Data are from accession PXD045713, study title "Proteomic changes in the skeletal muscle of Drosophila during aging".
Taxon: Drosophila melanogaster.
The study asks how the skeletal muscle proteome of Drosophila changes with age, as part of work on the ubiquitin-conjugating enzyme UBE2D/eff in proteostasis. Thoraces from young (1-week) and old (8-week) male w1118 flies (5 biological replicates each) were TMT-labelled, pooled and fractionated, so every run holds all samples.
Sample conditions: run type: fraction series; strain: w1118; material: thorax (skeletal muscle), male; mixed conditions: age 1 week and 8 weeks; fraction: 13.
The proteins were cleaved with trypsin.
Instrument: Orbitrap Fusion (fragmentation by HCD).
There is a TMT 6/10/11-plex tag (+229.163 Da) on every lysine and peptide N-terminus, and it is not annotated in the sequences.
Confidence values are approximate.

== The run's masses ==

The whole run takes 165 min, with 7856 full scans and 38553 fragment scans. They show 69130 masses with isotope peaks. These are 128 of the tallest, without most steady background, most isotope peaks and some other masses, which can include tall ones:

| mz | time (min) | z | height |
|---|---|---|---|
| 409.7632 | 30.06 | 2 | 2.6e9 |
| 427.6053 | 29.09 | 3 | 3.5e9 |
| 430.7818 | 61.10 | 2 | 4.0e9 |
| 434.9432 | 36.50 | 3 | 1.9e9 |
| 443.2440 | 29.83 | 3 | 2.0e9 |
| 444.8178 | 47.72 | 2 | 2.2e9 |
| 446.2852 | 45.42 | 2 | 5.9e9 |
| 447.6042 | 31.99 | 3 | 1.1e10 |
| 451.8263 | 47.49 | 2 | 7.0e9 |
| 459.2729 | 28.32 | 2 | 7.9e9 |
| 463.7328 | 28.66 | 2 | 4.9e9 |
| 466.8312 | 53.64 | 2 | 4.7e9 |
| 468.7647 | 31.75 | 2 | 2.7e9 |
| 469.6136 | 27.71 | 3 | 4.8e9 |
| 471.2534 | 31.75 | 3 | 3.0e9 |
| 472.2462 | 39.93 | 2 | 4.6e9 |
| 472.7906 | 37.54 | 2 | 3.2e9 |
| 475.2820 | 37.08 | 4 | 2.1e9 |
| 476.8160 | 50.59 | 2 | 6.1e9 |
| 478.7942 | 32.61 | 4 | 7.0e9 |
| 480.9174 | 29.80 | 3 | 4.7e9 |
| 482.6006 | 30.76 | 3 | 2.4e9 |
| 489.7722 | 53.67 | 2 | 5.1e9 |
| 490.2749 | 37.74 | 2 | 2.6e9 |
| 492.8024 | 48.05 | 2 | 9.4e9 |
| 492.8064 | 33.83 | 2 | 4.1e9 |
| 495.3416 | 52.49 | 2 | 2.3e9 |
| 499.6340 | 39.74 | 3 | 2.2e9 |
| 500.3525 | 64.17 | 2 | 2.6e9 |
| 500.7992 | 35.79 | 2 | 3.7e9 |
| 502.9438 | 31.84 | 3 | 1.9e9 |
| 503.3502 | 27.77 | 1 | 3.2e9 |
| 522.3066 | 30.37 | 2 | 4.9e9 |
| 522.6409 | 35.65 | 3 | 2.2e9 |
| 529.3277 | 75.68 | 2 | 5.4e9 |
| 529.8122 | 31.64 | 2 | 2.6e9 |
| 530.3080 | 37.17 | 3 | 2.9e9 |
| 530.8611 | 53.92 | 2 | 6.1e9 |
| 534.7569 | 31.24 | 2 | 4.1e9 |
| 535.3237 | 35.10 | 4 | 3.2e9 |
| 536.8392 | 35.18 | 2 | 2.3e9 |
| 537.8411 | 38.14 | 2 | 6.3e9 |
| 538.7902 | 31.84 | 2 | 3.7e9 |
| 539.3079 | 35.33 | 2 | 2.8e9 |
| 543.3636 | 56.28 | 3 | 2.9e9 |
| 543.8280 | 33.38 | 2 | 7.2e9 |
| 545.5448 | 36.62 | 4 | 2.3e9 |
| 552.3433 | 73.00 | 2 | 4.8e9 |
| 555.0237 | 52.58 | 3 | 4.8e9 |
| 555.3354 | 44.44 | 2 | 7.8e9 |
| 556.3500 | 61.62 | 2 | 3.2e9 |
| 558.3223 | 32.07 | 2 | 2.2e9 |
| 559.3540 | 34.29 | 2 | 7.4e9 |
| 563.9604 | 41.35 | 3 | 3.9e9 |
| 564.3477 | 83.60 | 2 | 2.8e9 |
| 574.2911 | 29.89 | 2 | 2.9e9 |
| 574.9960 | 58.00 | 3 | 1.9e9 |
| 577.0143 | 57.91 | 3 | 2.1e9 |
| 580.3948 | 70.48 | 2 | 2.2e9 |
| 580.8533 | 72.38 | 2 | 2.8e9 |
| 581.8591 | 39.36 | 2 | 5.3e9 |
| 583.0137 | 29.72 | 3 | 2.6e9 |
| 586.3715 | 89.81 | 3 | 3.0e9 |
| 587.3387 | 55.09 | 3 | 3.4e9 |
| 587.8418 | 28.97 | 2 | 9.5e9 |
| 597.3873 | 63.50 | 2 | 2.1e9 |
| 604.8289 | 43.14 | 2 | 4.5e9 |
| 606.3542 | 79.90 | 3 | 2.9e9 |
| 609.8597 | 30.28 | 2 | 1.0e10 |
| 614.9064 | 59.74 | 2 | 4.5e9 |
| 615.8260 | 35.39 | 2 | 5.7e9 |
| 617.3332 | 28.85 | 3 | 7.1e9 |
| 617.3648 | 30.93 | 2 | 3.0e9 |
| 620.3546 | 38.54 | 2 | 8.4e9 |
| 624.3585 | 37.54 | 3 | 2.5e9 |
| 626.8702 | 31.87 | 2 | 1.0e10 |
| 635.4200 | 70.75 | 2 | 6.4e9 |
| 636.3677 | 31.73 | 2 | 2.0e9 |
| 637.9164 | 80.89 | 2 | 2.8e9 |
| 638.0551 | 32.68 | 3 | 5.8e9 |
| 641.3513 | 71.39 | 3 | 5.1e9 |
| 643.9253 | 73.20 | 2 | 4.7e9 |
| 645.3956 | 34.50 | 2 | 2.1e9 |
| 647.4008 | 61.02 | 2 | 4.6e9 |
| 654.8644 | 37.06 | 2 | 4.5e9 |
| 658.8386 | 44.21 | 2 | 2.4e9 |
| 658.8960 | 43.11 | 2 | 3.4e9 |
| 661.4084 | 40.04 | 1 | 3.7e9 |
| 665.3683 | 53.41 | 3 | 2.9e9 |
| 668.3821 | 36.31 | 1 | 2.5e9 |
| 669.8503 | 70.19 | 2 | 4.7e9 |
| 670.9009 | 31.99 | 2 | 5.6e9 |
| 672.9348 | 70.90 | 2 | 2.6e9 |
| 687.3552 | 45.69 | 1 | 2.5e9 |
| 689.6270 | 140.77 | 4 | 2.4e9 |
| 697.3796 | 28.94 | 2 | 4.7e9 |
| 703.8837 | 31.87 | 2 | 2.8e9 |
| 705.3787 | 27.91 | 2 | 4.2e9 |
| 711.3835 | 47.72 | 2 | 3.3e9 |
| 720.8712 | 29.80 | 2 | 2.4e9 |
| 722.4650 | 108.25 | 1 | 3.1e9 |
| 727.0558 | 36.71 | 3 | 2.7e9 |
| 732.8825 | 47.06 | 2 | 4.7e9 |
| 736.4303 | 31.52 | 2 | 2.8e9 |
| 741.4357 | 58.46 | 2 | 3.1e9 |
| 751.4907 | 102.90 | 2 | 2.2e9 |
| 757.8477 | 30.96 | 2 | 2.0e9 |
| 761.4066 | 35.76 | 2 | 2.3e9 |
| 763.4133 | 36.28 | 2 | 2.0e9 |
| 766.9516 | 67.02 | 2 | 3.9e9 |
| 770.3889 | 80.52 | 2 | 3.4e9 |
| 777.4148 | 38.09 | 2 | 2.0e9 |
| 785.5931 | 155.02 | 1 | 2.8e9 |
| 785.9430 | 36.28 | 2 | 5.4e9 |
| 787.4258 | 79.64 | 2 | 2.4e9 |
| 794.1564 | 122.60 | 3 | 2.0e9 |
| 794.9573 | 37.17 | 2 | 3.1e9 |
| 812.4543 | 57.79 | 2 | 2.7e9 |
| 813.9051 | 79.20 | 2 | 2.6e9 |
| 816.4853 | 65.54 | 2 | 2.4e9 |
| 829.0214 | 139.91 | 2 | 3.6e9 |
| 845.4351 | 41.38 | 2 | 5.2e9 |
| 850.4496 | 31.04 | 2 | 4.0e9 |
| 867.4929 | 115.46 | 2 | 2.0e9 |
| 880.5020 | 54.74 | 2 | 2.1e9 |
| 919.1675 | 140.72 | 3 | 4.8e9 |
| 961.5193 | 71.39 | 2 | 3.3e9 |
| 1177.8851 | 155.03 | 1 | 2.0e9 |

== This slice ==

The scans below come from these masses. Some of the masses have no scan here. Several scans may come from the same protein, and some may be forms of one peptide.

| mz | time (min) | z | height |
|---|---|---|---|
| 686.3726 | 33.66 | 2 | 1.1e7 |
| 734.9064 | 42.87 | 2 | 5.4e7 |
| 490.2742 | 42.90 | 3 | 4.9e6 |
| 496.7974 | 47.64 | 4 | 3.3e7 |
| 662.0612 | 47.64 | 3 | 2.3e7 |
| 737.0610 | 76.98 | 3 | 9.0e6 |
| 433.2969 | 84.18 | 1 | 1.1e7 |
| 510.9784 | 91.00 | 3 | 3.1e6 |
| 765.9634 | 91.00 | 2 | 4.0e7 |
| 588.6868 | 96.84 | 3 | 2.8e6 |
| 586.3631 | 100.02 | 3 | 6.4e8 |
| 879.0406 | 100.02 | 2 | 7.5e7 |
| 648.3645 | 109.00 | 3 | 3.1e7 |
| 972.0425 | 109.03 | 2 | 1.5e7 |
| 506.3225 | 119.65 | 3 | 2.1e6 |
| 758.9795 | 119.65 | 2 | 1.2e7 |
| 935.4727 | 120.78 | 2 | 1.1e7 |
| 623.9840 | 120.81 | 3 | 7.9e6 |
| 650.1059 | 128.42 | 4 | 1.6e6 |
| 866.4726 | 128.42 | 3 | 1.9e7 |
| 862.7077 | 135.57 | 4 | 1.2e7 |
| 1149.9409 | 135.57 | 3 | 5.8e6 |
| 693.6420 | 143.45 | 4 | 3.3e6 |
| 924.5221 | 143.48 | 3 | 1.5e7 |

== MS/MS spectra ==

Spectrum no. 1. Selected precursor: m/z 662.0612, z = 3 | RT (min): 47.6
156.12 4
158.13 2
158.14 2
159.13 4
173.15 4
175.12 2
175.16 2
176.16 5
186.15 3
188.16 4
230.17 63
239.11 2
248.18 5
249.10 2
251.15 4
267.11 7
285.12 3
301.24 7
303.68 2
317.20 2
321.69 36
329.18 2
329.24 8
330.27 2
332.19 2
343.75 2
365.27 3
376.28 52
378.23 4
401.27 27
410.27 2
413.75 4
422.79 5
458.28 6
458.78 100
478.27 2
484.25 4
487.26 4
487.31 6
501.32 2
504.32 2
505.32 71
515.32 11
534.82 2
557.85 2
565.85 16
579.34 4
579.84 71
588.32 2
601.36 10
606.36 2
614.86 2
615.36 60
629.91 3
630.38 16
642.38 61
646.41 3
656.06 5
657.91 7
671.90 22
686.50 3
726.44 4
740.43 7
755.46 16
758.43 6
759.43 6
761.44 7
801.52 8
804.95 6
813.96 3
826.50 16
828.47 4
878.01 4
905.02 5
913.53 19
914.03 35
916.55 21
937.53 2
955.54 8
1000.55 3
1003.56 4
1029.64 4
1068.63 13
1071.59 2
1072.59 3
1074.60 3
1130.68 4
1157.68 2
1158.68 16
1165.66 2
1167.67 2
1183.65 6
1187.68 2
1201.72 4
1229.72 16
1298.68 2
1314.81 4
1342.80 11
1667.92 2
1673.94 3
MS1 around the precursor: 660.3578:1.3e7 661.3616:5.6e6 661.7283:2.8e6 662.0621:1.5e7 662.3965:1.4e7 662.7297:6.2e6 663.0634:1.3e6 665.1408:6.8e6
Explained peaks:
* 376.28 = y1 +K
* 505.32 = y2 +E
* 642.38 = y3 +H
* 321.69 = y3++
* 755.46 = y4 +L
* 378.23 = y4++
* 826.50 = y5 +A
* 413.75 = y5++
* 955.54 = y6 +E
* 478.27 = y6++
* 1068.63 = y7 +I
* 534.82 = y7++
* 1183.65 = y8 +D
* 1298.68 = y9 +D
* 828.47 = y10++ +K
* 329.24 = b1 +V
* 686.50 = b2 +K
* 343.75 = b2++
* 801.52 = b3 +D
* 401.27 = b3++
* 916.55 = b4 +D
* 458.78 = b4++
* 1029.64 = b5 +I
* 515.32 = b5++
* 1158.68 = b6 +E
* 579.84 = b6++
* 1229.72 = b7 +A
* 615.36 = b7++
* 1342.80 = b8 +L
* 671.90 = b8++
* 740.43 = b9++ +H
* 804.95 = b10++ +E
* 487.31 = y2-H2O
* 937.53 = y6-H2O
* 606.36 = b7-H2O++
* 301.24 = a1
* 1130.68 = a6
* 1201.72 = a7
* 1314.81 = a8
* 656.06 = prec-H2O+++
* 239.11 = int. HE-CO
* 249.10 = int. HE-H2O
* 251.15 = int. LH
* 267.11 = int. HE
* 588.32 = int. KDD
* 230.17 = intact tag
Best hit: VKDDIEALHEK (99%)
Source protein: Dynein heavy chain, cytoplasmic (Dhc64C, P37276)

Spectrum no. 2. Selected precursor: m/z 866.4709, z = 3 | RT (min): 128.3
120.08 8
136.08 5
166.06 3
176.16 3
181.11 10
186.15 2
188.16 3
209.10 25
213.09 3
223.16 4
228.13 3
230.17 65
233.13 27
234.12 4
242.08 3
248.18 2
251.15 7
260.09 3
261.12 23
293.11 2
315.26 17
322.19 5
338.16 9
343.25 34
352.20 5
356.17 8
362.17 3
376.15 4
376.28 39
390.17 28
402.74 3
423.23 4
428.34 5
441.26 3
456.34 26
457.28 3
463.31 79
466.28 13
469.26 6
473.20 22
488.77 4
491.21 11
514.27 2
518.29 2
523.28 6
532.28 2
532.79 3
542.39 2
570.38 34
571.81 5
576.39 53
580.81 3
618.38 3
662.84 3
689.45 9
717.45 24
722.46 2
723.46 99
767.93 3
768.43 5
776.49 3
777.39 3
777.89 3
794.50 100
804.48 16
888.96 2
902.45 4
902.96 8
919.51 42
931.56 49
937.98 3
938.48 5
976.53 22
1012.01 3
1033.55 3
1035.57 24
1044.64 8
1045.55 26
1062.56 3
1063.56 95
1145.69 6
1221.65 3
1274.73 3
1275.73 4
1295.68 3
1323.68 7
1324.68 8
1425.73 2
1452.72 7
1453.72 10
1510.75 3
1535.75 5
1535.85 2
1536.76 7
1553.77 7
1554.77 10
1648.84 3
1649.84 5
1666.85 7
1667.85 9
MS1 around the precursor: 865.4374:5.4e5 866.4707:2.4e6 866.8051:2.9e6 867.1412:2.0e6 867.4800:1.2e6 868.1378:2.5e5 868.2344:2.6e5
Explained peaks:
* 376.28 = y1 +K
* 463.31 = y2 +S
* 576.39 = y3 +I
* 723.46 = y4 +F
* 794.50 = y5 +A
* 931.56 = y6 +H
* 466.28 = y6++
* 1044.64 = y7 +L
* 1145.69 = y8 +T
* 1274.73 = y9 +E
* 767.93 = y11++ +PY
* 343.25 = b1 +L
* 456.34 = b2 +I
* 570.38 = b3 +N
* 717.45 = b4 +F
* 804.48 = b5 +S
* 919.51 = b6 +D
* 976.53 = b7 +G
* 1063.56 = b8 +S
* 1323.68 = b10 +PY
* 1452.72 = b11 +E
* 1553.77 = b12 +T
* 1666.85 = b13 +L
* 902.45 = b14++ +H
* 937.98 = b15++ +A
* 223.16 = y2-H2O++
* 776.49 = y5-H2O
* 457.28 = y6-H2O++
* 1045.55 = b8-H2O
* 1535.75 = b12-H2O
* 1648.84 = b13-H2O
* 315.26 = a1
* 428.34 = a2
* 542.39 = a3
* 689.45 = a4
* 1035.57 = a8
* 1295.68 = a10
* 181.11 = int. HA-CO
* 209.10 = int. HA
* 228.13 = int. IN
* 233.13 = int. PY-CO
* 242.08 = int. SDG-H2O
* 251.15 = int. LH
* 260.09 = int. SDG
* 261.12 = int. PY
* 293.11 = int. YE
* 322.19 = int. LHA
* 352.20 = int. TLH
* 356.17 = int. HAF
* 390.17 = int. PYE
* 423.23 = int. TLHA
* 469.26 = int. LHAF
* 491.21 = int. PYET
* 120.08 = F immonium
* 136.08 = Y immonium
* 230.17 = intact tag
* 938.48 = b15++ M+1
* 1275.73 = y9 M+1
* 1324.68 = b10 M+1
* 1453.72 = b11 M+1
* 1536.76 = b12-H2O M+1
* 1554.77 = b12 M+1
* 1649.84 = b13-H2O M+1
* 1667.85 = b13 M+1
Best hit: LINFSDGSPYETLHAFISK (99%)
Source protein: Dynein heavy chain, cytoplasmic (Dhc64C, P37276)

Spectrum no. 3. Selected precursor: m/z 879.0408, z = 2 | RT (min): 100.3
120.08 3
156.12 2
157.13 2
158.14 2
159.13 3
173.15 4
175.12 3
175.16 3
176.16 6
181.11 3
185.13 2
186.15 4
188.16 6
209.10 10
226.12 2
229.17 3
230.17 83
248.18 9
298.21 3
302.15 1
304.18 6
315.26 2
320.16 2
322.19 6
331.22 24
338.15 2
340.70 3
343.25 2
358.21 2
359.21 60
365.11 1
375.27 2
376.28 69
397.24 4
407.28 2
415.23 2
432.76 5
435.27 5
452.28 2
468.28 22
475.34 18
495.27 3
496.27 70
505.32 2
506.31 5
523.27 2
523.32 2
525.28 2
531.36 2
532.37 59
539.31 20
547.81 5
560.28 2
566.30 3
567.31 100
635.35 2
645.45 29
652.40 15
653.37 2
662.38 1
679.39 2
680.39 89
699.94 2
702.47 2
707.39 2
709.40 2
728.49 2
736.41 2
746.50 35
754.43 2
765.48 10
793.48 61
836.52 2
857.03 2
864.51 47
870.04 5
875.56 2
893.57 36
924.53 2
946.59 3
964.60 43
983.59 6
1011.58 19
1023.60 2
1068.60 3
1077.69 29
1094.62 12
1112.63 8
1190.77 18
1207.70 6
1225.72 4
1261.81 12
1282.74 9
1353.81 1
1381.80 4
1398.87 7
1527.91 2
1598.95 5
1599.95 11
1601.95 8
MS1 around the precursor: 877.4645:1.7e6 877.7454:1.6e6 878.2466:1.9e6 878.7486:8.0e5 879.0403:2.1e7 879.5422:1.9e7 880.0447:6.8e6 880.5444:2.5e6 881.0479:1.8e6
Explained peaks:
* 376.28 = y1 +K
* 475.34 = y2 +V
* 532.37 = y3 +G
* 645.45 = y4 +L
* 746.50 = y5 +T
* 893.57 = y6 +F
* 964.60 = y7 +A
* 1077.69 = y8 +L
* 1190.77 = y9 +L
* 1261.81 = y10 +A
* 1398.87 = y11 +H
* 699.94 = y11++
* 359.21 = b1 +E
* 496.27 = b2 +H
* 567.31 = b3 +A
* 680.39 = b4 +L
* 793.48 = b5 +L
* 864.51 = b6 +A
* 432.76 = b6++
* 1011.58 = b7 +F
* 1112.63 = b8 +T
* 1225.72 = b9 +L
* 1282.74 = b10 +G
* 1381.80 = b11 +V
* 728.49 = y5-H2O
* 875.56 = y6-H2O
* 946.59 = y7-H2O
* 662.38 = b4-H2O
* 1094.62 = b8-H2O
* 547.81 = b8-H2O++
* 1207.70 = b9-H2O
* 331.22 = a1
* 468.28 = a2
* 539.31 = a3
* 652.40 = a4
* 765.48 = a5
* 836.52 = a6
* 983.59 = a7
* 1353.81 = a11
* 870.04 = prec-H2O++
* 157.13 = int. AL-CO
* 181.11 = int. HA-CO
* 185.13 = int. AL
* 209.10 = int. HA
* 298.21 = int. ALL
* 302.15 = int. AFT-H2O
* 320.16 = int. AFT
* 322.19 = int. HAL
* 435.27 = int. HALL
* 120.08 = F immonium
* 230.17 = intact tag
Best hit: EHALLAFTLGVK (99%)
Source protein: Elongation factor 1-alpha 1 (eEF1alpha1, P08736) (or a close relative)

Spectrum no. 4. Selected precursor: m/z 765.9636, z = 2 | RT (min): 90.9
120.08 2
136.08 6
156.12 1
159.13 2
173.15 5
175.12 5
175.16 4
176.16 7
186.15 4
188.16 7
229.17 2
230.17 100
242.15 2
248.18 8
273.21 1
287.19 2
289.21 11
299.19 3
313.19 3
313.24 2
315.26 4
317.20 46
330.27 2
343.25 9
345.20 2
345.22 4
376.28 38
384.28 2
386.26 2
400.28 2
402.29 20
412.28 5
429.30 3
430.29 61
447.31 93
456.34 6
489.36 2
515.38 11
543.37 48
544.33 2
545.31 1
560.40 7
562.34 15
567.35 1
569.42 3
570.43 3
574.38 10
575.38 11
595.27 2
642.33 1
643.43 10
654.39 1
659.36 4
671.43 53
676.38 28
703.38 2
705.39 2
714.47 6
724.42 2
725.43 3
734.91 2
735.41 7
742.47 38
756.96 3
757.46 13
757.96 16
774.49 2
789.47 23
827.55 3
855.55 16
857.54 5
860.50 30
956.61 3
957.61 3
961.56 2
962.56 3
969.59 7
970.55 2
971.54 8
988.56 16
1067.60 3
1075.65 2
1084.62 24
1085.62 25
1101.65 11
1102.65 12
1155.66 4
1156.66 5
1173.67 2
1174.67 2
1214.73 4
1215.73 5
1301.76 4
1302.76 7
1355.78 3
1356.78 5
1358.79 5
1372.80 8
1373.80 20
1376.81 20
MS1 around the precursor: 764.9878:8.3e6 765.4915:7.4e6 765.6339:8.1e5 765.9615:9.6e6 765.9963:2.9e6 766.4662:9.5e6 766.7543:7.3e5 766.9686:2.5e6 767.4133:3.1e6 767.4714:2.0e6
Explained peaks:
* 376.28 = y1 +K
* 447.31 = y2 +A
* 562.34 = y3 +D
* 676.38 = y4 +N
* 789.47 = y5 +L
* 860.50 = y6 +A
* 988.56 = y7 +Q
* 1101.65 = y8 +L
* 1214.73 = y9 +L
* 317.20 = b1 +S
* 430.29 = b2 +L
* 543.37 = b3 +L
* 671.43 = b4 +Q
* 742.47 = b5 +A
* 855.55 = b6 +L
* 969.59 = b7 +N
* 1084.62 = b8 +D
* 1155.66 = b9 +A
* 429.30 = y2-H2O
* 544.33 = y3-H2O
* 545.31 = y3-NH3
* 659.36 = y4-NH3
* 970.55 = y7-H2O
* 971.54 = y7-NH3
* 412.28 = b2-H2O
* 1067.60 = b8-NH3
* 289.21 = a1
* 402.29 = a2
* 515.38 = a3
* 643.43 = a4
* 714.47 = a5
* 827.55 = a6
* 756.96 = prec-H2O++
* 757.46 = prec-NH3++
* 242.15 = int. LQ
* 313.19 = int. LQA
* 230.17 = intact tag
* 757.96 = prec-NH3++ M+1
* 1085.62 = b8 M+1
* 1102.65 = y8 M+1
* 1156.66 = b9 M+1
* 1215.73 = y9 M+1
Best hit: SLLQALNDAK (99%)
Source protein: Dynein heavy chain, cytoplasmic (Dhc64C, P37276)

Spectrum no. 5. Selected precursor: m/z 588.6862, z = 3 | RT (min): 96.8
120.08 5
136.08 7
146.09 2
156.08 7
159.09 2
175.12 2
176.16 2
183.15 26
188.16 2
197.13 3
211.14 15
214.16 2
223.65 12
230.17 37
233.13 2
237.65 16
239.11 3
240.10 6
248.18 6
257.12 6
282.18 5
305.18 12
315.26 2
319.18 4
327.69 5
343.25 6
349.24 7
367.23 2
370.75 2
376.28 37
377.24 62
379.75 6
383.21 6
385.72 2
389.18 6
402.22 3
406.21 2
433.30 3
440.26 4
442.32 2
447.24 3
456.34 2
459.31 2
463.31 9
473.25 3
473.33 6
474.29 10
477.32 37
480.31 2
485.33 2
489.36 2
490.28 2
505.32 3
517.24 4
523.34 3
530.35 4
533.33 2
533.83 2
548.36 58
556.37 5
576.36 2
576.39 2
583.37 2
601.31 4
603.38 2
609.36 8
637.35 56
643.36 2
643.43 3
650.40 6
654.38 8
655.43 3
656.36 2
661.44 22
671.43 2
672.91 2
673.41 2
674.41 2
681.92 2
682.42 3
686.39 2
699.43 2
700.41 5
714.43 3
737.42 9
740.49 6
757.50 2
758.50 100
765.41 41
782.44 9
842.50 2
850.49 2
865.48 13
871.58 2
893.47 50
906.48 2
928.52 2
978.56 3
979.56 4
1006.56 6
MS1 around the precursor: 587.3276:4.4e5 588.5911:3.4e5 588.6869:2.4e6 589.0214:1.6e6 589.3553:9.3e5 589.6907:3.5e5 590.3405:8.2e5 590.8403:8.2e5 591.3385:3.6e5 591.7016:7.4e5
Explained peaks:
* 376.28 = y1 +K
* 477.32 = y2 +T
* 548.36 = y3 +A
* 661.44 = y4 +L
* 758.50 = y5 +P
* 379.75 = y5++
* 871.58 = y6 +I
* 377.24 = b1 +F
* 474.29 = b2 +P
* 637.35 = b3 +Y
* 765.41 = b4 +Q
* 893.47 = b5 +Q
* 1006.56 = b6 +I
* 459.31 = y2-H2O
* 530.35 = y3-H2O
* 643.43 = y4-H2O
* 740.49 = y5-H2O
* 370.75 = y5-H2O++
* 349.24 = a1
* 609.36 = a3
* 737.42 = a4
* 865.48 = a5
* 978.56 = a6
* 183.15 = int. IP-CO
* 211.14 = int. IP
* 257.12 = int. QQ
* 282.18 = int. PLA
* 389.18 = int. PYQ
* 517.24 = int. PYQQ
* 120.08 = F immonium
* 136.08 = Y immonium
* 230.17 = intact tag
Best hit: FPYQQIPLATK (99%)
Source protein: LD45266p (Dmel\CG1575, Q9W3K4)

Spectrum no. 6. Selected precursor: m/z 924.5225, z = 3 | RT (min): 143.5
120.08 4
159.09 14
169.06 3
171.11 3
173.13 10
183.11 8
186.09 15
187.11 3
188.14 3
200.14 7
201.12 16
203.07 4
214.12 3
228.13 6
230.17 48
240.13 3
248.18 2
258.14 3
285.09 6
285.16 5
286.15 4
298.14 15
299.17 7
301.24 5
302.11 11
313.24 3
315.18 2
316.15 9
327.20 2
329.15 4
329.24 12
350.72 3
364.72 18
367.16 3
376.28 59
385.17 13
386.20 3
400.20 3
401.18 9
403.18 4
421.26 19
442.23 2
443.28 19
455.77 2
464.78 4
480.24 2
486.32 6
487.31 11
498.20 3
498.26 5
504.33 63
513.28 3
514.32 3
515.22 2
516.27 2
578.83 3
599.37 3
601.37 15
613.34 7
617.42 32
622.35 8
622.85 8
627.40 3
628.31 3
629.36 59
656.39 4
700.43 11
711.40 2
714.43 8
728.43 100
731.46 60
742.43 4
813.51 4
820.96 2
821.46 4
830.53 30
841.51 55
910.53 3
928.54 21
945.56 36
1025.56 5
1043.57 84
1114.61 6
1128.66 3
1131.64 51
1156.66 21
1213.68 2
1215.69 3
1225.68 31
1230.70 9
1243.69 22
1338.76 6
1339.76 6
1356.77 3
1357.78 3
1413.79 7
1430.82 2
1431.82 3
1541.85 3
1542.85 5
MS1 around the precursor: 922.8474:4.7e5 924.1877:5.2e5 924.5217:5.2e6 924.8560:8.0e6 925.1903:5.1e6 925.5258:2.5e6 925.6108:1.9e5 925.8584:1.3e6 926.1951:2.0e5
Explained peaks:
* 376.28 = y1 +K
* 504.33 = y2 +Q
* 617.42 = y3 +L
* 731.46 = y4 +N
* 830.53 = y5 +V
* 945.56 = y6 +D
* 1131.64 = y7 +W
* 1230.70 = y8 +V
* 329.24 = b1 +V
* 443.28 = b2 +N
* 629.36 = b3 +W
* 728.43 = b4 +V
* 841.51 = b5 +L
* 928.54 = b6 +S
* 1043.57 = b7 +D
* 1156.66 = b8 +L
* 1243.69 = b9 +S
* 1356.77 = b10 +L
* 1413.79 = b11 +G
* 1541.85 = b12 +Q
* 486.32 = y2-H2O
* 487.31 = y2-NH3
* 714.43 = y4-NH3
* 813.51 = y5-NH3
* 1114.61 = y7-NH3
* 1213.68 = y8-NH3
* 711.40 = b4-NH3
* 910.53 = b6-H2O
* 1025.56 = b7-H2O
* 1225.68 = b9-H2O
* 1338.76 = b10-H2O
* 301.24 = a1
* 601.37 = a3
* 700.43 = a4
* 1128.66 = a8
* 1215.69 = a9
* 171.11 = int. LG
* 173.13 = int. LS-CO
* 183.11 = int. LS-H2O
* 186.09 = int. GQ
* 200.14 = int. QV-CO
* 201.12 = int. LS
* 203.07 = int. SD
* 214.12 = int. VN
* 228.13 = int. QV
* 240.13 = int. SLG-H2O
* 258.14 = int. SLG
* 285.16 = int. GQV
* 286.15 = int. WV
* 298.14 = int. LSD-H2O
* 299.17 = int. LGQ
* 302.11 = int. WD
* 316.15 = int. LSD
* 327.20 = int. VNL
* 329.15 = int. DVN
* 386.20 = int. SLGQ
* 400.20 = int. NWV
* 401.18 = int. VWD
* 403.18 = int. SDLS
* 442.23 = int. DVNL
* 513.28 = int. NWVL
* 515.22 = int. WDVN
* 159.09 = W immonium
* 230.17 = intact tag
* 1339.76 = b10-H2O M+1
* 1357.78 = b10 M+1
* 1542.85 = b12 M+1
Best hit: VNWVLSDLSLGQVWDVNLQK (99%)
Source protein: Dynein heavy chain, cytoplasmic (Dhc64C, P37276)

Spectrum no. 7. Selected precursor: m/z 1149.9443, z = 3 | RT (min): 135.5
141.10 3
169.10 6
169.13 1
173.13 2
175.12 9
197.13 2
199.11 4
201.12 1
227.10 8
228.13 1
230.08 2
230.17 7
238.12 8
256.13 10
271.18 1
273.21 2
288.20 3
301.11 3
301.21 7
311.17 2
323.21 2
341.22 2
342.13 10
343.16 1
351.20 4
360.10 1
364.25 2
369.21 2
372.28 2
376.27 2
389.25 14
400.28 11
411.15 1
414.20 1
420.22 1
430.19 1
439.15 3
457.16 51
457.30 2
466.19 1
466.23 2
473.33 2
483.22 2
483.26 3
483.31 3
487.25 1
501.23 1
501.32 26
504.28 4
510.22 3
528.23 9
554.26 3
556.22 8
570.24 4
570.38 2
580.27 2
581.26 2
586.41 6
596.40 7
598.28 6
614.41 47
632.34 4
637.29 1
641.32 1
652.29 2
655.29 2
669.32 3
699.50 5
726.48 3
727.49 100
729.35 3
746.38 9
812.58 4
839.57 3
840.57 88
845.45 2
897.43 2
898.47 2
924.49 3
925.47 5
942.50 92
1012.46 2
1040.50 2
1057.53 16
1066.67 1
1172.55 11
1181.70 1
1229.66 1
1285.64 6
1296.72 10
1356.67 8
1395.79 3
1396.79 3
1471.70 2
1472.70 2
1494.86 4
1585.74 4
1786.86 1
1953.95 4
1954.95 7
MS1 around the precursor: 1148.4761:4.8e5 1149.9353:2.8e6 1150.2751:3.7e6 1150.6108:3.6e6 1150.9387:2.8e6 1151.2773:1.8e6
Explained peaks:
* 175.12 = y1 +R
* 288.20 = y2 +I
* 389.25 = y3 +T
* 504.28 = y4 +D
* 632.34 = y5 +Q
* 746.38 = y6 +N
* 845.45 = y7 +V
* 942.50 = y8 +P
* 1057.53 = y9 +D
* 1172.55 = y10 +D
* 1285.64 = y11 +L
* 1356.67 = y12 +A
* 1471.70 = y13 +D
* 1585.74 = y14 +N
* 1953.95 = y18
* 301.21 = b1 +A
* 400.28 = b2 +V
* 501.32 = b3 +T
* 614.41 = b4 +I
* 727.49 = b5 +L
* 840.57 = b6 +L
* 1066.67 = b8 +PE
* 1181.70 = b9 +D
* 1296.72 = b10 +D
* 1395.79 = b11 +V
* 1494.86 = b12 +V
* 271.18 = y2-NH3
* 487.25 = y4-NH3
* 729.35 = y6-NH3
* 924.49 = y8-H2O
* 925.47 = y8-NH3
* 1040.50 = y9-NH3
* 483.31 = b3-H2O
* 596.40 = b4-H2O
* 273.21 = a1
* 372.28 = a2
* 473.33 = a3
* 586.41 = a4
* 699.50 = a5
* 812.58 = a6
* 141.10 = int. PA-CO
* 169.10 = int. PA
* 169.13 = int. VP-CO
* 173.13 = int. VT-CO
* 197.13 = int. VP
* 199.11 = int. PE-CO
* 201.12 = int. VT
* 227.10 = int. PE
* 228.13 = int. LN
* 230.08 = int. ND
* 238.12 = int. PAS-H2O
* 256.13 = int. PAS
* 301.11 = int. NDA
* 311.17 = int. PVN
* 342.13 = int. PED
* 343.16 = int. LND
* 360.10 = int. EDD
* 369.21 = int. PASL
* 414.20 = int. LNDA
* 430.19 = int. SLND
* 457.16 = int. PEDD
* 483.26 = int. PASLN
* 554.26 = int. PVNQD
* 556.22 = int. PEDDV
* 598.28 = int. PASLND
* 655.29 = int. PEDDVV
* 230.17 = intact tag
* 1396.79 = b11 M+1
* 1472.70 = y13 M+1
* 1954.95 = y18 M+1
Best hit: AVTILLPEDDVVPASLNDALDDPVNQDTIR (99%)
Source protein: Dynein heavy chain, cytoplasmic (Dhc64C, P37276)

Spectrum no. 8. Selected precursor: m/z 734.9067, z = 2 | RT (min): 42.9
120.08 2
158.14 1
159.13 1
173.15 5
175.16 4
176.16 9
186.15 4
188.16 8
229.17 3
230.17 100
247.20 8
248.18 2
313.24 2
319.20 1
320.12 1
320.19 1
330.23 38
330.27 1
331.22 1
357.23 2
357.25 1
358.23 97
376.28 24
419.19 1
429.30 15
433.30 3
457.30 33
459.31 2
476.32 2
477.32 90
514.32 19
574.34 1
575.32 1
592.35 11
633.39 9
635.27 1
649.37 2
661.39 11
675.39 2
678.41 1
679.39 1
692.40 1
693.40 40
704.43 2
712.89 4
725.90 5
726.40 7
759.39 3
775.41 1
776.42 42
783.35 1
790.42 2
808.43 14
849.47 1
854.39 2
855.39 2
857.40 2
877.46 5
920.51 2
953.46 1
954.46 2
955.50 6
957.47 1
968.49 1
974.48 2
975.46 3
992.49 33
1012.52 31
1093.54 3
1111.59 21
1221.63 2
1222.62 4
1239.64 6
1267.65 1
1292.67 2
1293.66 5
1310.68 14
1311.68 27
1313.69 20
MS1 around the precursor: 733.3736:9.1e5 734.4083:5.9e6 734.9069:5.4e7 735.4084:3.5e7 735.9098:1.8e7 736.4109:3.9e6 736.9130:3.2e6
Explained peaks:
* 376.28 = y1 +K
* 477.32 = y2 +T
* 592.35 = y3 +D
* 693.40 = y4 +T
* 808.43 = y5 +D
* 955.50 = y6 +F
* 1012.52 = y7 +G
* 1111.59 = y8 +V
* 358.23 = b1 +Q
* 457.30 = b2 +V
* 514.32 = b3 +G
* 661.39 = b4 +F
* 776.42 = b5 +D
* 877.46 = b6 +T
* 992.49 = b7 +D
* 1093.54 = b8 +T
* 459.31 = y2-H2O
* 574.34 = y3-H2O
* 575.32 = y3-NH3
* 675.39 = y4-H2O
* 790.42 = y5-H2O
* 759.39 = b5-NH3
* 974.48 = b7-H2O
* 975.46 = b7-NH3
* 330.23 = a1
* 429.30 = a2
* 633.39 = a4
* 849.47 = a6
* 725.90 = prec-H2O++
* 726.40 = prec-NH3++
* 320.12 = int. GFD
* 419.19 = int. VGFD
* 120.08 = F immonium
* 230.17 = intact tag
Best hit: QVGFDTDTK (99%)
Source protein: SAXO downstream of blistered (Sdb, A1Z9M5)

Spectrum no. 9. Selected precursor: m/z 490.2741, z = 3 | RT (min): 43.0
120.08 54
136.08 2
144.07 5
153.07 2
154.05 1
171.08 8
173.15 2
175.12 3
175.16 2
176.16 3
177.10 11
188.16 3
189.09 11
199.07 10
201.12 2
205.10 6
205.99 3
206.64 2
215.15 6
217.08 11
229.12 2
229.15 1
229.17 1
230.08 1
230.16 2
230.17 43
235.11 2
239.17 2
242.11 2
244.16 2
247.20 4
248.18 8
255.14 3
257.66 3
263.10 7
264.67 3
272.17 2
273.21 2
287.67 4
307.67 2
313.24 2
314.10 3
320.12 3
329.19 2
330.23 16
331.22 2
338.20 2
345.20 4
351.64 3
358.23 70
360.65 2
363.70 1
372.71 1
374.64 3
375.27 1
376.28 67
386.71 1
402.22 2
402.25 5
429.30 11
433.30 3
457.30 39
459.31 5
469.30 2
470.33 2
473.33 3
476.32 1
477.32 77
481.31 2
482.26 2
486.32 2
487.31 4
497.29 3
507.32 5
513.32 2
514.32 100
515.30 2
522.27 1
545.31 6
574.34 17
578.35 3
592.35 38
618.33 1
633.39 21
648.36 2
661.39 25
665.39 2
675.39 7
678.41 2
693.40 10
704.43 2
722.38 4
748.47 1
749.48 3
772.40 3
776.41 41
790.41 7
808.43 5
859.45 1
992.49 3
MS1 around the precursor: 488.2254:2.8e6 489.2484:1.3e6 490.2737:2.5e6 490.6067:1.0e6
Same neutral mass as scan 8, in a different charge state and at about the same time. Shared peaks include scan 8's b4, b5, b7, y1, y2, y3, y4 and y5.
Explained peaks:
* 376.28 = y1 +K
* 477.32 = y2 +T
* 239.17 = y2++
* 592.35 = y3 +D
* 693.40 = y4 +T
* 808.43 = y5 +D
* 358.23 = b1 +Q
* 457.30 = b2 +V
* 514.32 = b3 +G
* 661.39 = b4 +F
* 776.41 = b5 +D
* 992.49 = b7 +TD
* 459.31 = y2-H2O
* 230.16 = y2-H2O++
* 574.34 = y3-H2O
* 287.67 = y3-H2O++
* 675.39 = y4-H2O
* 338.20 = y4-H2O++
* 790.41 = y5-H2O
* 497.29 = b3-NH3
* 859.45 = b6-H2O
* 330.23 = a1
* 429.30 = a2
* 486.32 = a3
* 633.39 = a4
* 177.10 = int. GF-CO
* 189.09 = int. DT-CO
* 199.07 = int. DT-H2O
* 205.10 = int. GF
* 217.08 = int. DT
* 235.11 = int. FD-CO
* 263.10 = int. FD
* 320.12 = int. GFD
* 120.08 = F immonium
* 230.17 = intact tag
Best hit: QVGFDTDTK (99%)
Source protein: SAXO downstream of blistered (Sdb, A1Z9M5)

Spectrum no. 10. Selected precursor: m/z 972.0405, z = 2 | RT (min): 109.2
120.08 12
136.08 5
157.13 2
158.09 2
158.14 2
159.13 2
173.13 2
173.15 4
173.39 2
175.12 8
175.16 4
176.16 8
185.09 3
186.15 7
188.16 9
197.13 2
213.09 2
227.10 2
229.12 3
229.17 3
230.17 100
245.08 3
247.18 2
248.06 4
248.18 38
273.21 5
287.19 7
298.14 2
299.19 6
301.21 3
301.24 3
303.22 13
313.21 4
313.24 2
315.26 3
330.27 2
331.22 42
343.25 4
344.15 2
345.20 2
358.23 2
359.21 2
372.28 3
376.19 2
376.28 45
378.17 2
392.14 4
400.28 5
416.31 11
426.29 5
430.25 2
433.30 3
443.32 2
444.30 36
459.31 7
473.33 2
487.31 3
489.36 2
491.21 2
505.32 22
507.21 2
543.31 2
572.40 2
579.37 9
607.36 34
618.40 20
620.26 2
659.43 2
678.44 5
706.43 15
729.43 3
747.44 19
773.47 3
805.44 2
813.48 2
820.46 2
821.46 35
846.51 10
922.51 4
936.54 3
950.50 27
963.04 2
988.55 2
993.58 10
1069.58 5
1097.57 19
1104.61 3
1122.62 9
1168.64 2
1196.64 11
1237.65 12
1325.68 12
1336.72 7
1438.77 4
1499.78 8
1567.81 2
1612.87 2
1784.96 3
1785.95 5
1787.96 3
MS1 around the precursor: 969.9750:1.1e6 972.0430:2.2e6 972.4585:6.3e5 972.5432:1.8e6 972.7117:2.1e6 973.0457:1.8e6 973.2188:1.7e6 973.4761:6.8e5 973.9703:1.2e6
Explained peaks:
* 376.28 = y1 +K
* 505.32 = y2 +E
* 618.40 = y3 +I
* 747.44 = y4 +E
* 846.51 = y5 +V
* 993.58 = y6 +F
* 1122.62 = y7 +E
* 1237.65 = y8 +D
* 1336.72 = y9 +V
* 1499.78 = y10 +Y
* 1612.87 = y11 +I
* 331.22 = b1 +T
* 444.30 = b2 +I
* 607.36 = b3 +Y
* 706.43 = b4 +V
* 821.46 = b5 +D
* 950.50 = b6 +E
* 1097.57 = b7 +F
* 1196.64 = b8 +V
* 1325.68 = b9 +E
* 1438.77 = b10 +I
* 1567.81 = b11 +E
* 487.31 = y2-H2O
* 729.43 = y4-H2O
* 1104.61 = y7-H2O
* 426.29 = b2-H2O
* 303.22 = a1
* 416.31 = a2
* 579.37 = a3
* 678.44 = a4
* 922.51 = a6
* 1069.58 = a7
* 1168.64 = a8
* 963.04 = prec-H2O++
* 229.12 = int. VE
* 245.08 = int. DE
* 344.15 = int. VDE
* 376.19 = int. EFV
* 378.17 = int. YVD
* 392.14 = int. DEF
* 491.21 = int. VDEF
* 507.21 = int. YVDE
* 120.08 = F immonium
* 136.08 = Y immonium
* 230.17 = intact tag
Best hit: TIYVDEFVEIEK (99%)
Source protein: SAXO downstream of blistered (Sdb, A1Z9M5)

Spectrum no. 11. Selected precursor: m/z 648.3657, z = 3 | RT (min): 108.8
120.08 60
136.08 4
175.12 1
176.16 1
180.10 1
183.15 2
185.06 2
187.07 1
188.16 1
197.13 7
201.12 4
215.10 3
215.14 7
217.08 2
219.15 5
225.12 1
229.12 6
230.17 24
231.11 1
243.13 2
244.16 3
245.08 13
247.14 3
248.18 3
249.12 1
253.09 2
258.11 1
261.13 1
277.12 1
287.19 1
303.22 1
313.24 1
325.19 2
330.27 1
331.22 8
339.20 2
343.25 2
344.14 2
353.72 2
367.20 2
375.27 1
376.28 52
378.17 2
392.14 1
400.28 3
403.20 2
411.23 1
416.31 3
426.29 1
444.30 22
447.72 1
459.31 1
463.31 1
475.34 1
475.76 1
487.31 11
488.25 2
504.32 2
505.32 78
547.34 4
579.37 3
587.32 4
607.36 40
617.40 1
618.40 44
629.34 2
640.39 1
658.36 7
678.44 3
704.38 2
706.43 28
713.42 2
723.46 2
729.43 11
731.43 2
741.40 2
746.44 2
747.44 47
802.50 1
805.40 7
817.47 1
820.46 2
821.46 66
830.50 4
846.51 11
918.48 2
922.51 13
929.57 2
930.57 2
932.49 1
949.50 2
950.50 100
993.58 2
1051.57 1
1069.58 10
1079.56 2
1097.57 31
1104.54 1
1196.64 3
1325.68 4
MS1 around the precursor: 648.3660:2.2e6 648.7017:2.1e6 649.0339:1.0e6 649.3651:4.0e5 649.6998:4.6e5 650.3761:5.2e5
The same neutral mass as scan 10, in a different charge state and at about the same time. The peaks in common include that scan's b8, b9, y1, y2, y3, y4, y5 and y6.
Explained peaks:
* 376.28 = y1 +K
* 505.32 = y2 +E
* 618.40 = y3 +I
* 747.44 = y4 +E
* 846.51 = y5 +V
* 993.58 = y6 +F
* 331.22 = b1 +T
* 444.30 = b2 +I
* 607.36 = b3 +Y
* 706.43 = b4 +V
* 821.46 = b5 +D
* 950.50 = b6 +E
* 1097.57 = b7 +F
* 1196.64 = b8 +V
* 1325.68 = b9 +E
* 487.31 = y2-H2O
* 244.16 = y2-H2O++
* 729.43 = y4-H2O
* 426.29 = b2-H2O
* 932.49 = b6-H2O
* 1079.56 = b7-H2O
* 303.22 = a1
* 416.31 = a2
* 579.37 = a3
* 678.44 = a4
* 922.51 = a6
* 1069.58 = a7
* 201.12 = int. VE-CO
* 215.10 = int. VD
* 215.14 = int. EI-CO
* 217.08 = int. DE-CO
* 219.15 = int. FV-CO
* 225.12 = int. EI-H2O
* 229.12 = int. VE
* 243.13 = int. EI
* 245.08 = int. DE
* 247.14 = int. FV
* 249.12 = int. EF-CO
* 277.12 = int. EF
* 344.14 = int. VDE
* 378.17 = int. YVD
* 392.14 = int. DEF
* 120.08 = F immonium
* 136.08 = Y immonium
* 230.17 = intact tag
Best hit: TIYVDEFVEIEK (99%)
Source protein: SAXO downstream of blistered (Sdb, A1Z9M5)

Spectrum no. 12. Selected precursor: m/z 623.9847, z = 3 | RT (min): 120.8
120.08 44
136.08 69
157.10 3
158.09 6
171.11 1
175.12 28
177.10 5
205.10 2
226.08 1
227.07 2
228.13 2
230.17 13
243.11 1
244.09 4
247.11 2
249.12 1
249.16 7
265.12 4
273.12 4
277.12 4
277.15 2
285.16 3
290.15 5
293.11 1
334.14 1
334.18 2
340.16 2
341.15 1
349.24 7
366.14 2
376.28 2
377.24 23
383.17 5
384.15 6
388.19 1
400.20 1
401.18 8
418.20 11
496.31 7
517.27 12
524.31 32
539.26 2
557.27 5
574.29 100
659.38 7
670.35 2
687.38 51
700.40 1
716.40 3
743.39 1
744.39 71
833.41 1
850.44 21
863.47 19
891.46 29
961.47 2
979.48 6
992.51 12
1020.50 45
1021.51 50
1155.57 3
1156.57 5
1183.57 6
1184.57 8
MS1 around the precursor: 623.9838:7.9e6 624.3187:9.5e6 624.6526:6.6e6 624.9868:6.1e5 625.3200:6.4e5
Explained peaks:
* 175.12 = y1 +R
* 290.15 = y2 +D
* 418.20 = y3 +Q
* 517.27 = y4 +V
* 574.29 = y5 +G
* 850.44 = y7 +YL
* 979.48 = y8 +E
* 377.24 = b1 +F
* 524.31 = b2 +F
* 687.38 = b3 +Y
* 744.39 = b4 +G
* 891.46 = b5 +F
* 1020.50 = b6 +E
* 1183.57 = b7 +Y
* 158.09 = y1-NH3
* 273.12 = y2-NH3
* 400.20 = y3-H2O
* 401.18 = y3-NH3
* 557.27 = y5-NH3
* 670.35 = y6-NH3
* 833.41 = y7-NH3
* 961.47 = y8-H2O
* 349.24 = a1
* 496.31 = a2
* 659.38 = a3
* 716.40 = a4
* 863.47 = a5
* 992.51 = a6
* 1155.57 = a7
* 157.10 = int. GV
* 171.11 = int. LG
* 177.10 = int. GF-CO
* 205.10 = int. GF
* 228.13 = int. VQ
* 244.09 = int. QD
* 249.12 = int. FE-CO
* 249.16 = int. YL-CO
* 265.12 = int. EY-CO
* 277.12 = int. FE
* 277.15 = int. YL
* 285.16 = int. GVQ
* 293.11 = int. EY
* 334.14 = int. GFE
* 334.18 = int. YLG
* 120.08 = F immonium
* 136.08 = Y immonium
* 230.17 = intact tag
* 1021.51 = b6 M+1
* 1184.57 = b7 M+1
Best hit: FFYGFEYLGVQDR (99%)
Source protein: Dynein heavy chain, cytoplasmic (Dhc64C, P37276)

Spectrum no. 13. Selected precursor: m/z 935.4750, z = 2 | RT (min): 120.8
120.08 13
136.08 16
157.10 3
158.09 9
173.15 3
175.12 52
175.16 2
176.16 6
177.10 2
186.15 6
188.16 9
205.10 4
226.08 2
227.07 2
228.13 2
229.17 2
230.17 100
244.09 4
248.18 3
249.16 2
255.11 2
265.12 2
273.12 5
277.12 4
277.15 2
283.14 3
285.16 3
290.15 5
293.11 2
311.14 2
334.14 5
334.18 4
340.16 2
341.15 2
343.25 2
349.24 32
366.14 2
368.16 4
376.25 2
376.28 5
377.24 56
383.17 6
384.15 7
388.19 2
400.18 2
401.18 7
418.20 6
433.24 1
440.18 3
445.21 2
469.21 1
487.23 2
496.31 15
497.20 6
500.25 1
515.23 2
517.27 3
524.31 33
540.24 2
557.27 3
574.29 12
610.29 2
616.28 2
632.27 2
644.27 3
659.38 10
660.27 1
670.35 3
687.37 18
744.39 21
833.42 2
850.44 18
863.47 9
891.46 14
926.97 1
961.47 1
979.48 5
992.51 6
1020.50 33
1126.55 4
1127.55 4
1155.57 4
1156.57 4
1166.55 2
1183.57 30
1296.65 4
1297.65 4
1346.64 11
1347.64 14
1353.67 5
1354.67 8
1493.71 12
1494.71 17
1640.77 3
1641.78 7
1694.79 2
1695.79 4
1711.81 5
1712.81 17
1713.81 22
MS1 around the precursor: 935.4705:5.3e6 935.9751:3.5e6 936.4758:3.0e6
Same neutral mass as scan 12, at another charge and at about the same time. Recurring here: that scan's b7, y1, y2, y3, y4, y5, y7 and y8.
Explained peaks:
* 175.12 = y1 +R
* 290.15 = y2 +D
* 418.20 = y3 +Q
* 517.27 = y4 +V
* 574.29 = y5 +G
* 850.44 = y7 +YL
* 979.48 = y8 +E
* 1126.55 = y9 +F
* 1346.64 = y11 +YG
* 1493.71 = y12 +F
* 377.24 = b1 +F
* 524.31 = b2 +F
* 687.37 = b3 +Y
* 744.39 = b4 +G
* 891.46 = b5 +F
* 1020.50 = b6 +E
* 1183.57 = b7 +Y
* 1296.65 = b8 +L
* 1353.67 = b9 +G
* 158.09 = y1-NH3
* 273.12 = y2-NH3
* 401.18 = y3-NH3
* 500.25 = y4-NH3
* 557.27 = y5-NH3
* 670.35 = y6-NH3
* 833.42 = y7-NH3
* 961.47 = y8-H2O
* 1166.55 = y10-NH3
* 349.24 = a1
* 496.31 = a2
* 659.38 = a3
* 863.47 = a5
* 992.51 = a6
* 1155.57 = a7
* 926.97 = prec-NH3++
* 157.10 = int. GV
* 177.10 = int. GF-CO
* 205.10 = int. GF
* 228.13 = int. VQ
* 244.09 = int. QD
* 249.16 = int. YL-CO
* 265.12 = int. EY-CO
* 277.12 = int. FE
* 277.15 = int. YL
* 283.14 = int. FY-CO
* 285.16 = int. GVQ
* 293.11 = int. EY
* 311.14 = int. FY
* 334.14 = int. GFE
* 334.18 = int. YLG
* 368.16 = int. FYG
* 400.18 = int. GVQD
* 433.24 = int. YLGV
* 440.18 = int. FEY
* 497.20 = int. YGFE
* 515.23 = int. FYGF
* 120.08 = F immonium
* 136.08 = Y immonium
* 230.17 = intact tag
* 1127.55 = y9 M+1
* 1156.57 = a7 M+1
* 1297.65 = b8 M+1
* 1347.64 = y11 M+1
* 1494.71 = y12 M+1
Best hit: FFYGFEYLGVQDR (99%)
Source protein: Dynein heavy chain, cytoplasmic (Dhc64C, P37276)

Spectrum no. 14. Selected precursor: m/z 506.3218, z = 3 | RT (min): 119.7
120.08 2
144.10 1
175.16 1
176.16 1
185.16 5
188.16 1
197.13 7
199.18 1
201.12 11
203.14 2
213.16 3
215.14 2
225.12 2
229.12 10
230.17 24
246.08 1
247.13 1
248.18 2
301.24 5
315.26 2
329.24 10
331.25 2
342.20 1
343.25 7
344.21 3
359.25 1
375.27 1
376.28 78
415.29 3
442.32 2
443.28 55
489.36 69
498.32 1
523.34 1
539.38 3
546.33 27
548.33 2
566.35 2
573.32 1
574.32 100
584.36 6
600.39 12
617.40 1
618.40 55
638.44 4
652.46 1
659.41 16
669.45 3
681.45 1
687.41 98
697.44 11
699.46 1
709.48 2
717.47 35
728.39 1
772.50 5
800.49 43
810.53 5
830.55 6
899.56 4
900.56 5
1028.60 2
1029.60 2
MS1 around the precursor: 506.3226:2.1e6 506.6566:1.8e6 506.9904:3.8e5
Explained peaks:
* 376.28 = y1 +K
* 489.36 = y2 +L
* 618.40 = y3 +E
* 717.47 = y4 +V
* 830.55 = y5 +I
* 329.24 = b1 +V
* 443.28 = b2 +N
* 574.32 = b3 +M
* 687.41 = b4 +L
* 800.49 = b5 +I
* 899.56 = b6 +V
* 1028.60 = b7 +E
* 359.25 = y1-NH3
* 600.39 = y3-H2O
* 699.46 = y4-H2O
* 301.24 = a1
* 415.29 = a2
* 546.33 = a3
* 659.41 = a4
* 772.50 = a5
* 185.16 = int. IV-CO
* 201.12 = int. VE-CO
* 213.16 = int. IV
* 229.12 = int. VE
* 342.20 = int. IVE
* 230.17 = intact tag
* 1029.60 = b7 M+1
Best hit: VNMLIVELK (99%)
Source protein: Dynein heavy chain, cytoplasmic (Dhc64C, P37276)

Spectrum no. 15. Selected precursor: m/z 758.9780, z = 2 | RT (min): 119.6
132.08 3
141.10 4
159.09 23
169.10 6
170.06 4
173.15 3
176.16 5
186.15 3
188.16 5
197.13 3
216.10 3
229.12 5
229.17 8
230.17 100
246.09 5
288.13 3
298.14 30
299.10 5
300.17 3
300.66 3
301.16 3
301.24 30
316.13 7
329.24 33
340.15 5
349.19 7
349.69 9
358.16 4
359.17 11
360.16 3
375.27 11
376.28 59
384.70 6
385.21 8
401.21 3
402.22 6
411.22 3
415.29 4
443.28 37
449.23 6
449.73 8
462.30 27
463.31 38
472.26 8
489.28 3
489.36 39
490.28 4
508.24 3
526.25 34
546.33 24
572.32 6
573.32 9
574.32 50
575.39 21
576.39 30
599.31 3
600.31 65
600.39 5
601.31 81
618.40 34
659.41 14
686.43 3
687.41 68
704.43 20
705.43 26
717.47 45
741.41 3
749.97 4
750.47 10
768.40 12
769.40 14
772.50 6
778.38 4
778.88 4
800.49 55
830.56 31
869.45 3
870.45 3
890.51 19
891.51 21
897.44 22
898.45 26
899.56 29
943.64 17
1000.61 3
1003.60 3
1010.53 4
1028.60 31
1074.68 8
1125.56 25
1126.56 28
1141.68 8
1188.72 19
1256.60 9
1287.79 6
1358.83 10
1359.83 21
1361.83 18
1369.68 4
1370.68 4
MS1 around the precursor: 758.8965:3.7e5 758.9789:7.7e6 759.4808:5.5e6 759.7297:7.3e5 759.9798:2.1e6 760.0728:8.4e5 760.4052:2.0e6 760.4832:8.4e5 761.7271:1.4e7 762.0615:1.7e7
The same neutral mass as scan 14, at another charge and at about the same time. The peaks in common include scan 14's b5, b6, b7, y1, y2, y3, y4 and y5.
Explained peaks:
* 376.28 = y1 +K
* 489.36 = y2 +L
* 618.40 = y3 +E
* 717.47 = y4 +V
* 830.56 = y5 +I
* 943.64 = y6 +L
* 1074.68 = y7 +M
* 1188.72 = y8 +N
* 329.24 = b1 +V
* 443.28 = b2 +N
* 574.32 = b3 +M
* 687.41 = b4 +L
* 800.49 = b5 +I
* 899.56 = b6 +V
* 1028.60 = b7 +E
* 1141.68 = b8 +L
* 600.39 = y3-H2O
* 301.24 = a1
* 415.29 = a2
* 546.33 = a3
* 659.41 = a4
* 772.50 = a5
* 1000.61 = a7
* 749.97 = prec-H2O++
* 750.47 = prec-NH3++
* 359.17 = int. NML
* 472.26 = int. NMLI
* 230.17 = intact tag
Best hit: VNMLIVELK (99%)
Source protein: Dynein heavy chain, cytoplasmic (Dhc64C, P37276)
Probably co-isolated: GDAQPAEIDM(ox)LWEISK (3+), giving b2 402.22, y2 463.31, y3 576.39, b4 601.31, y4 705.43, b6 769.40, y5 891.51, b7 898.45, b9 1126.56

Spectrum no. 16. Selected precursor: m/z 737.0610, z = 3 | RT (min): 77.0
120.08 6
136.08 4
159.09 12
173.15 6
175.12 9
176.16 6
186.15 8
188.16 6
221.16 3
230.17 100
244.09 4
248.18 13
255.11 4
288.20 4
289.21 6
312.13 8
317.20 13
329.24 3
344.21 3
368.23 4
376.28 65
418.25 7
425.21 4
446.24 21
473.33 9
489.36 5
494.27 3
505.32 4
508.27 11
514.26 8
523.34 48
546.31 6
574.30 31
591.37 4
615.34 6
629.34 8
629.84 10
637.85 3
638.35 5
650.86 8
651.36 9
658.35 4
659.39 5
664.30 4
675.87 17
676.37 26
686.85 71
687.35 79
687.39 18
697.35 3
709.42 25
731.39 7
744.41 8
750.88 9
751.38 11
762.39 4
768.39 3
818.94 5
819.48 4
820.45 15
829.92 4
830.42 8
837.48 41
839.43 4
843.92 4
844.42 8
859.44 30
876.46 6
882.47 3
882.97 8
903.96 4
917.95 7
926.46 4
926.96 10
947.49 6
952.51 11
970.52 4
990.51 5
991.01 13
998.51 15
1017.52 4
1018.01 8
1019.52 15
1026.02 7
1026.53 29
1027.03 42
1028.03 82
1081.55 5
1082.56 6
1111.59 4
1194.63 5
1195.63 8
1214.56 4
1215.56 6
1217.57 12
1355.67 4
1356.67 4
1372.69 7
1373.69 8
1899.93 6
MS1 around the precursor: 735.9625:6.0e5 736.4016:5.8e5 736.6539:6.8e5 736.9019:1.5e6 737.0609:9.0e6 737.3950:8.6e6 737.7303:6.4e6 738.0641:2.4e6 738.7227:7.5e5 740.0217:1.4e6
Explained peaks:
* 376.28 = y1 +K
* 523.34 = y2 +F
* 709.42 = y3 +W
* 837.48 = y4 +Q
* 952.51 = y5 +D
* 1081.55 = y6 +E
* 1194.63 = y7 +L
* 675.87 = y8++ +R
* 882.47 = y12++
* 317.20 = b1 +S
* 446.24 = b2 +E
* 574.30 = b3 +Q
* 687.39 = b4 +L
* 744.41 = b5 +G
* 859.44 = b6 +D
* 508.27 = b7++ +R
* 629.34 = b9++ +LE
* 1372.69 = b10 +D
* 686.85 = b10++
* 750.88 = b11++ +Q
* 843.92 = b12++ +W
* 819.48 = y4-H2O
* 820.45 = y4-NH3
* 998.51 = b7-NH3
* 1111.59 = b8-NH3
* 1355.67 = b10-NH3
* 289.21 = a1
* 418.25 = a2
* 546.31 = a3
* 659.39 = a4
* 731.39 = prec-NH3+++
* 244.09 = int. DQ
* 514.26 = int. DRLE
* 120.08 = F immonium
* 159.09 = W immonium
* 230.17 = intact tag
* 629.84 = b9++ M+1
* 676.37 = y8++ M+1
* 687.35 = b10++ M+1
* 751.38 = b11++ M+1
* 844.42 = b12++ M+1
* 1082.56 = y6 M+1
* 1356.67 = b10-NH3 M+1
* 1373.69 = b10 M+1
Best hit: SEQLGDRLEDQWFK (99%)
Source protein: RE51716p (CG5789, A8WHL5)

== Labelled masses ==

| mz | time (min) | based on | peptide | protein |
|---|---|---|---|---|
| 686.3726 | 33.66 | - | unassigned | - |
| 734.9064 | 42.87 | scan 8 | QVGFDTDTK | Sdb |
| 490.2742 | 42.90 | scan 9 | QVGFDTDTK | Sdb |
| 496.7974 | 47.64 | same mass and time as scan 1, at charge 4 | VKDDIEALHEK | Dhc64C |
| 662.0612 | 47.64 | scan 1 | VKDDIEALHEK | Dhc64C |
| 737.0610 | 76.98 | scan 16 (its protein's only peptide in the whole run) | SEQLGDRLEDQWFK | RE51716p (A8WHL5) (rests on one peptide) |
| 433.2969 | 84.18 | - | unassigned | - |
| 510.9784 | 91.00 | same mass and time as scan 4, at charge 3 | SLLQALNDAK | Dhc64C |
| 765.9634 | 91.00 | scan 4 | SLLQALNDAK | Dhc64C |
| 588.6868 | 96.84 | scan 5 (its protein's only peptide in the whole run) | FPYQQIPLATK | LD45266p (Q9W3K4) (rests on one peptide) |
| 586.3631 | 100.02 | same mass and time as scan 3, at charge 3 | EHALLAFTLGVK | eEF1alpha1 (or a close relative) |
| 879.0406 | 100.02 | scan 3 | EHALLAFTLGVK | eEF1alpha1 (or a close relative) |
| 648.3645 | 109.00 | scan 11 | TIYVDEFVEIEK | Sdb |
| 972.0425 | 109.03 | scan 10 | TIYVDEFVEIEK | Sdb |
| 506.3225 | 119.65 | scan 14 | VNMLIVELK | Dhc64C |
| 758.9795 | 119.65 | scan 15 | VNMLIVELK | Dhc64C |
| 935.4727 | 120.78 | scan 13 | FFYGFEYLGVQDR | Dhc64C |
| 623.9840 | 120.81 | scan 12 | FFYGFEYLGVQDR | Dhc64C |
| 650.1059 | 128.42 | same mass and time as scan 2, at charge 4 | LINFSDGSPYETLHAFISK | Dhc64C |
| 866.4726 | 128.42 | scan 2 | LINFSDGSPYETLHAFISK | Dhc64C |
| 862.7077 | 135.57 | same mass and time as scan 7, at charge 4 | AVTILLPEDDVVPASLNDALDDPVNQDTIR | Dhc64C |
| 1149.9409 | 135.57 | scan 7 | AVTILLPEDDVVPASLNDALDDPVNQDTIR | Dhc64C |
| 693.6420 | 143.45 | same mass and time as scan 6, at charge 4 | VNWVLSDLSLGQVWDVNLQK | Dhc64C |
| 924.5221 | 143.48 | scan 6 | VNWVLSDLSLGQVWDVNLQK | Dhc64C |

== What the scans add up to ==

- Scans 1, 2, 4, 6, 7, 12, 13, 14 and 15: 7 peptides of Dynein heavy chain, cytoplasmic (Dhc64C, P37276). These scans cover residues 33-62, 137-155, 606-616, 1386-1394, 1412-1431, 1855-1867 and 3734-3743 of its 4639 residues.
- Scans 8, 9, 10 and 11: 2 peptides of SAXO downstream of blistered (Sdb, A1Z9M5). These scans cover residues 231-239 and 542-553 of its 4012 residues.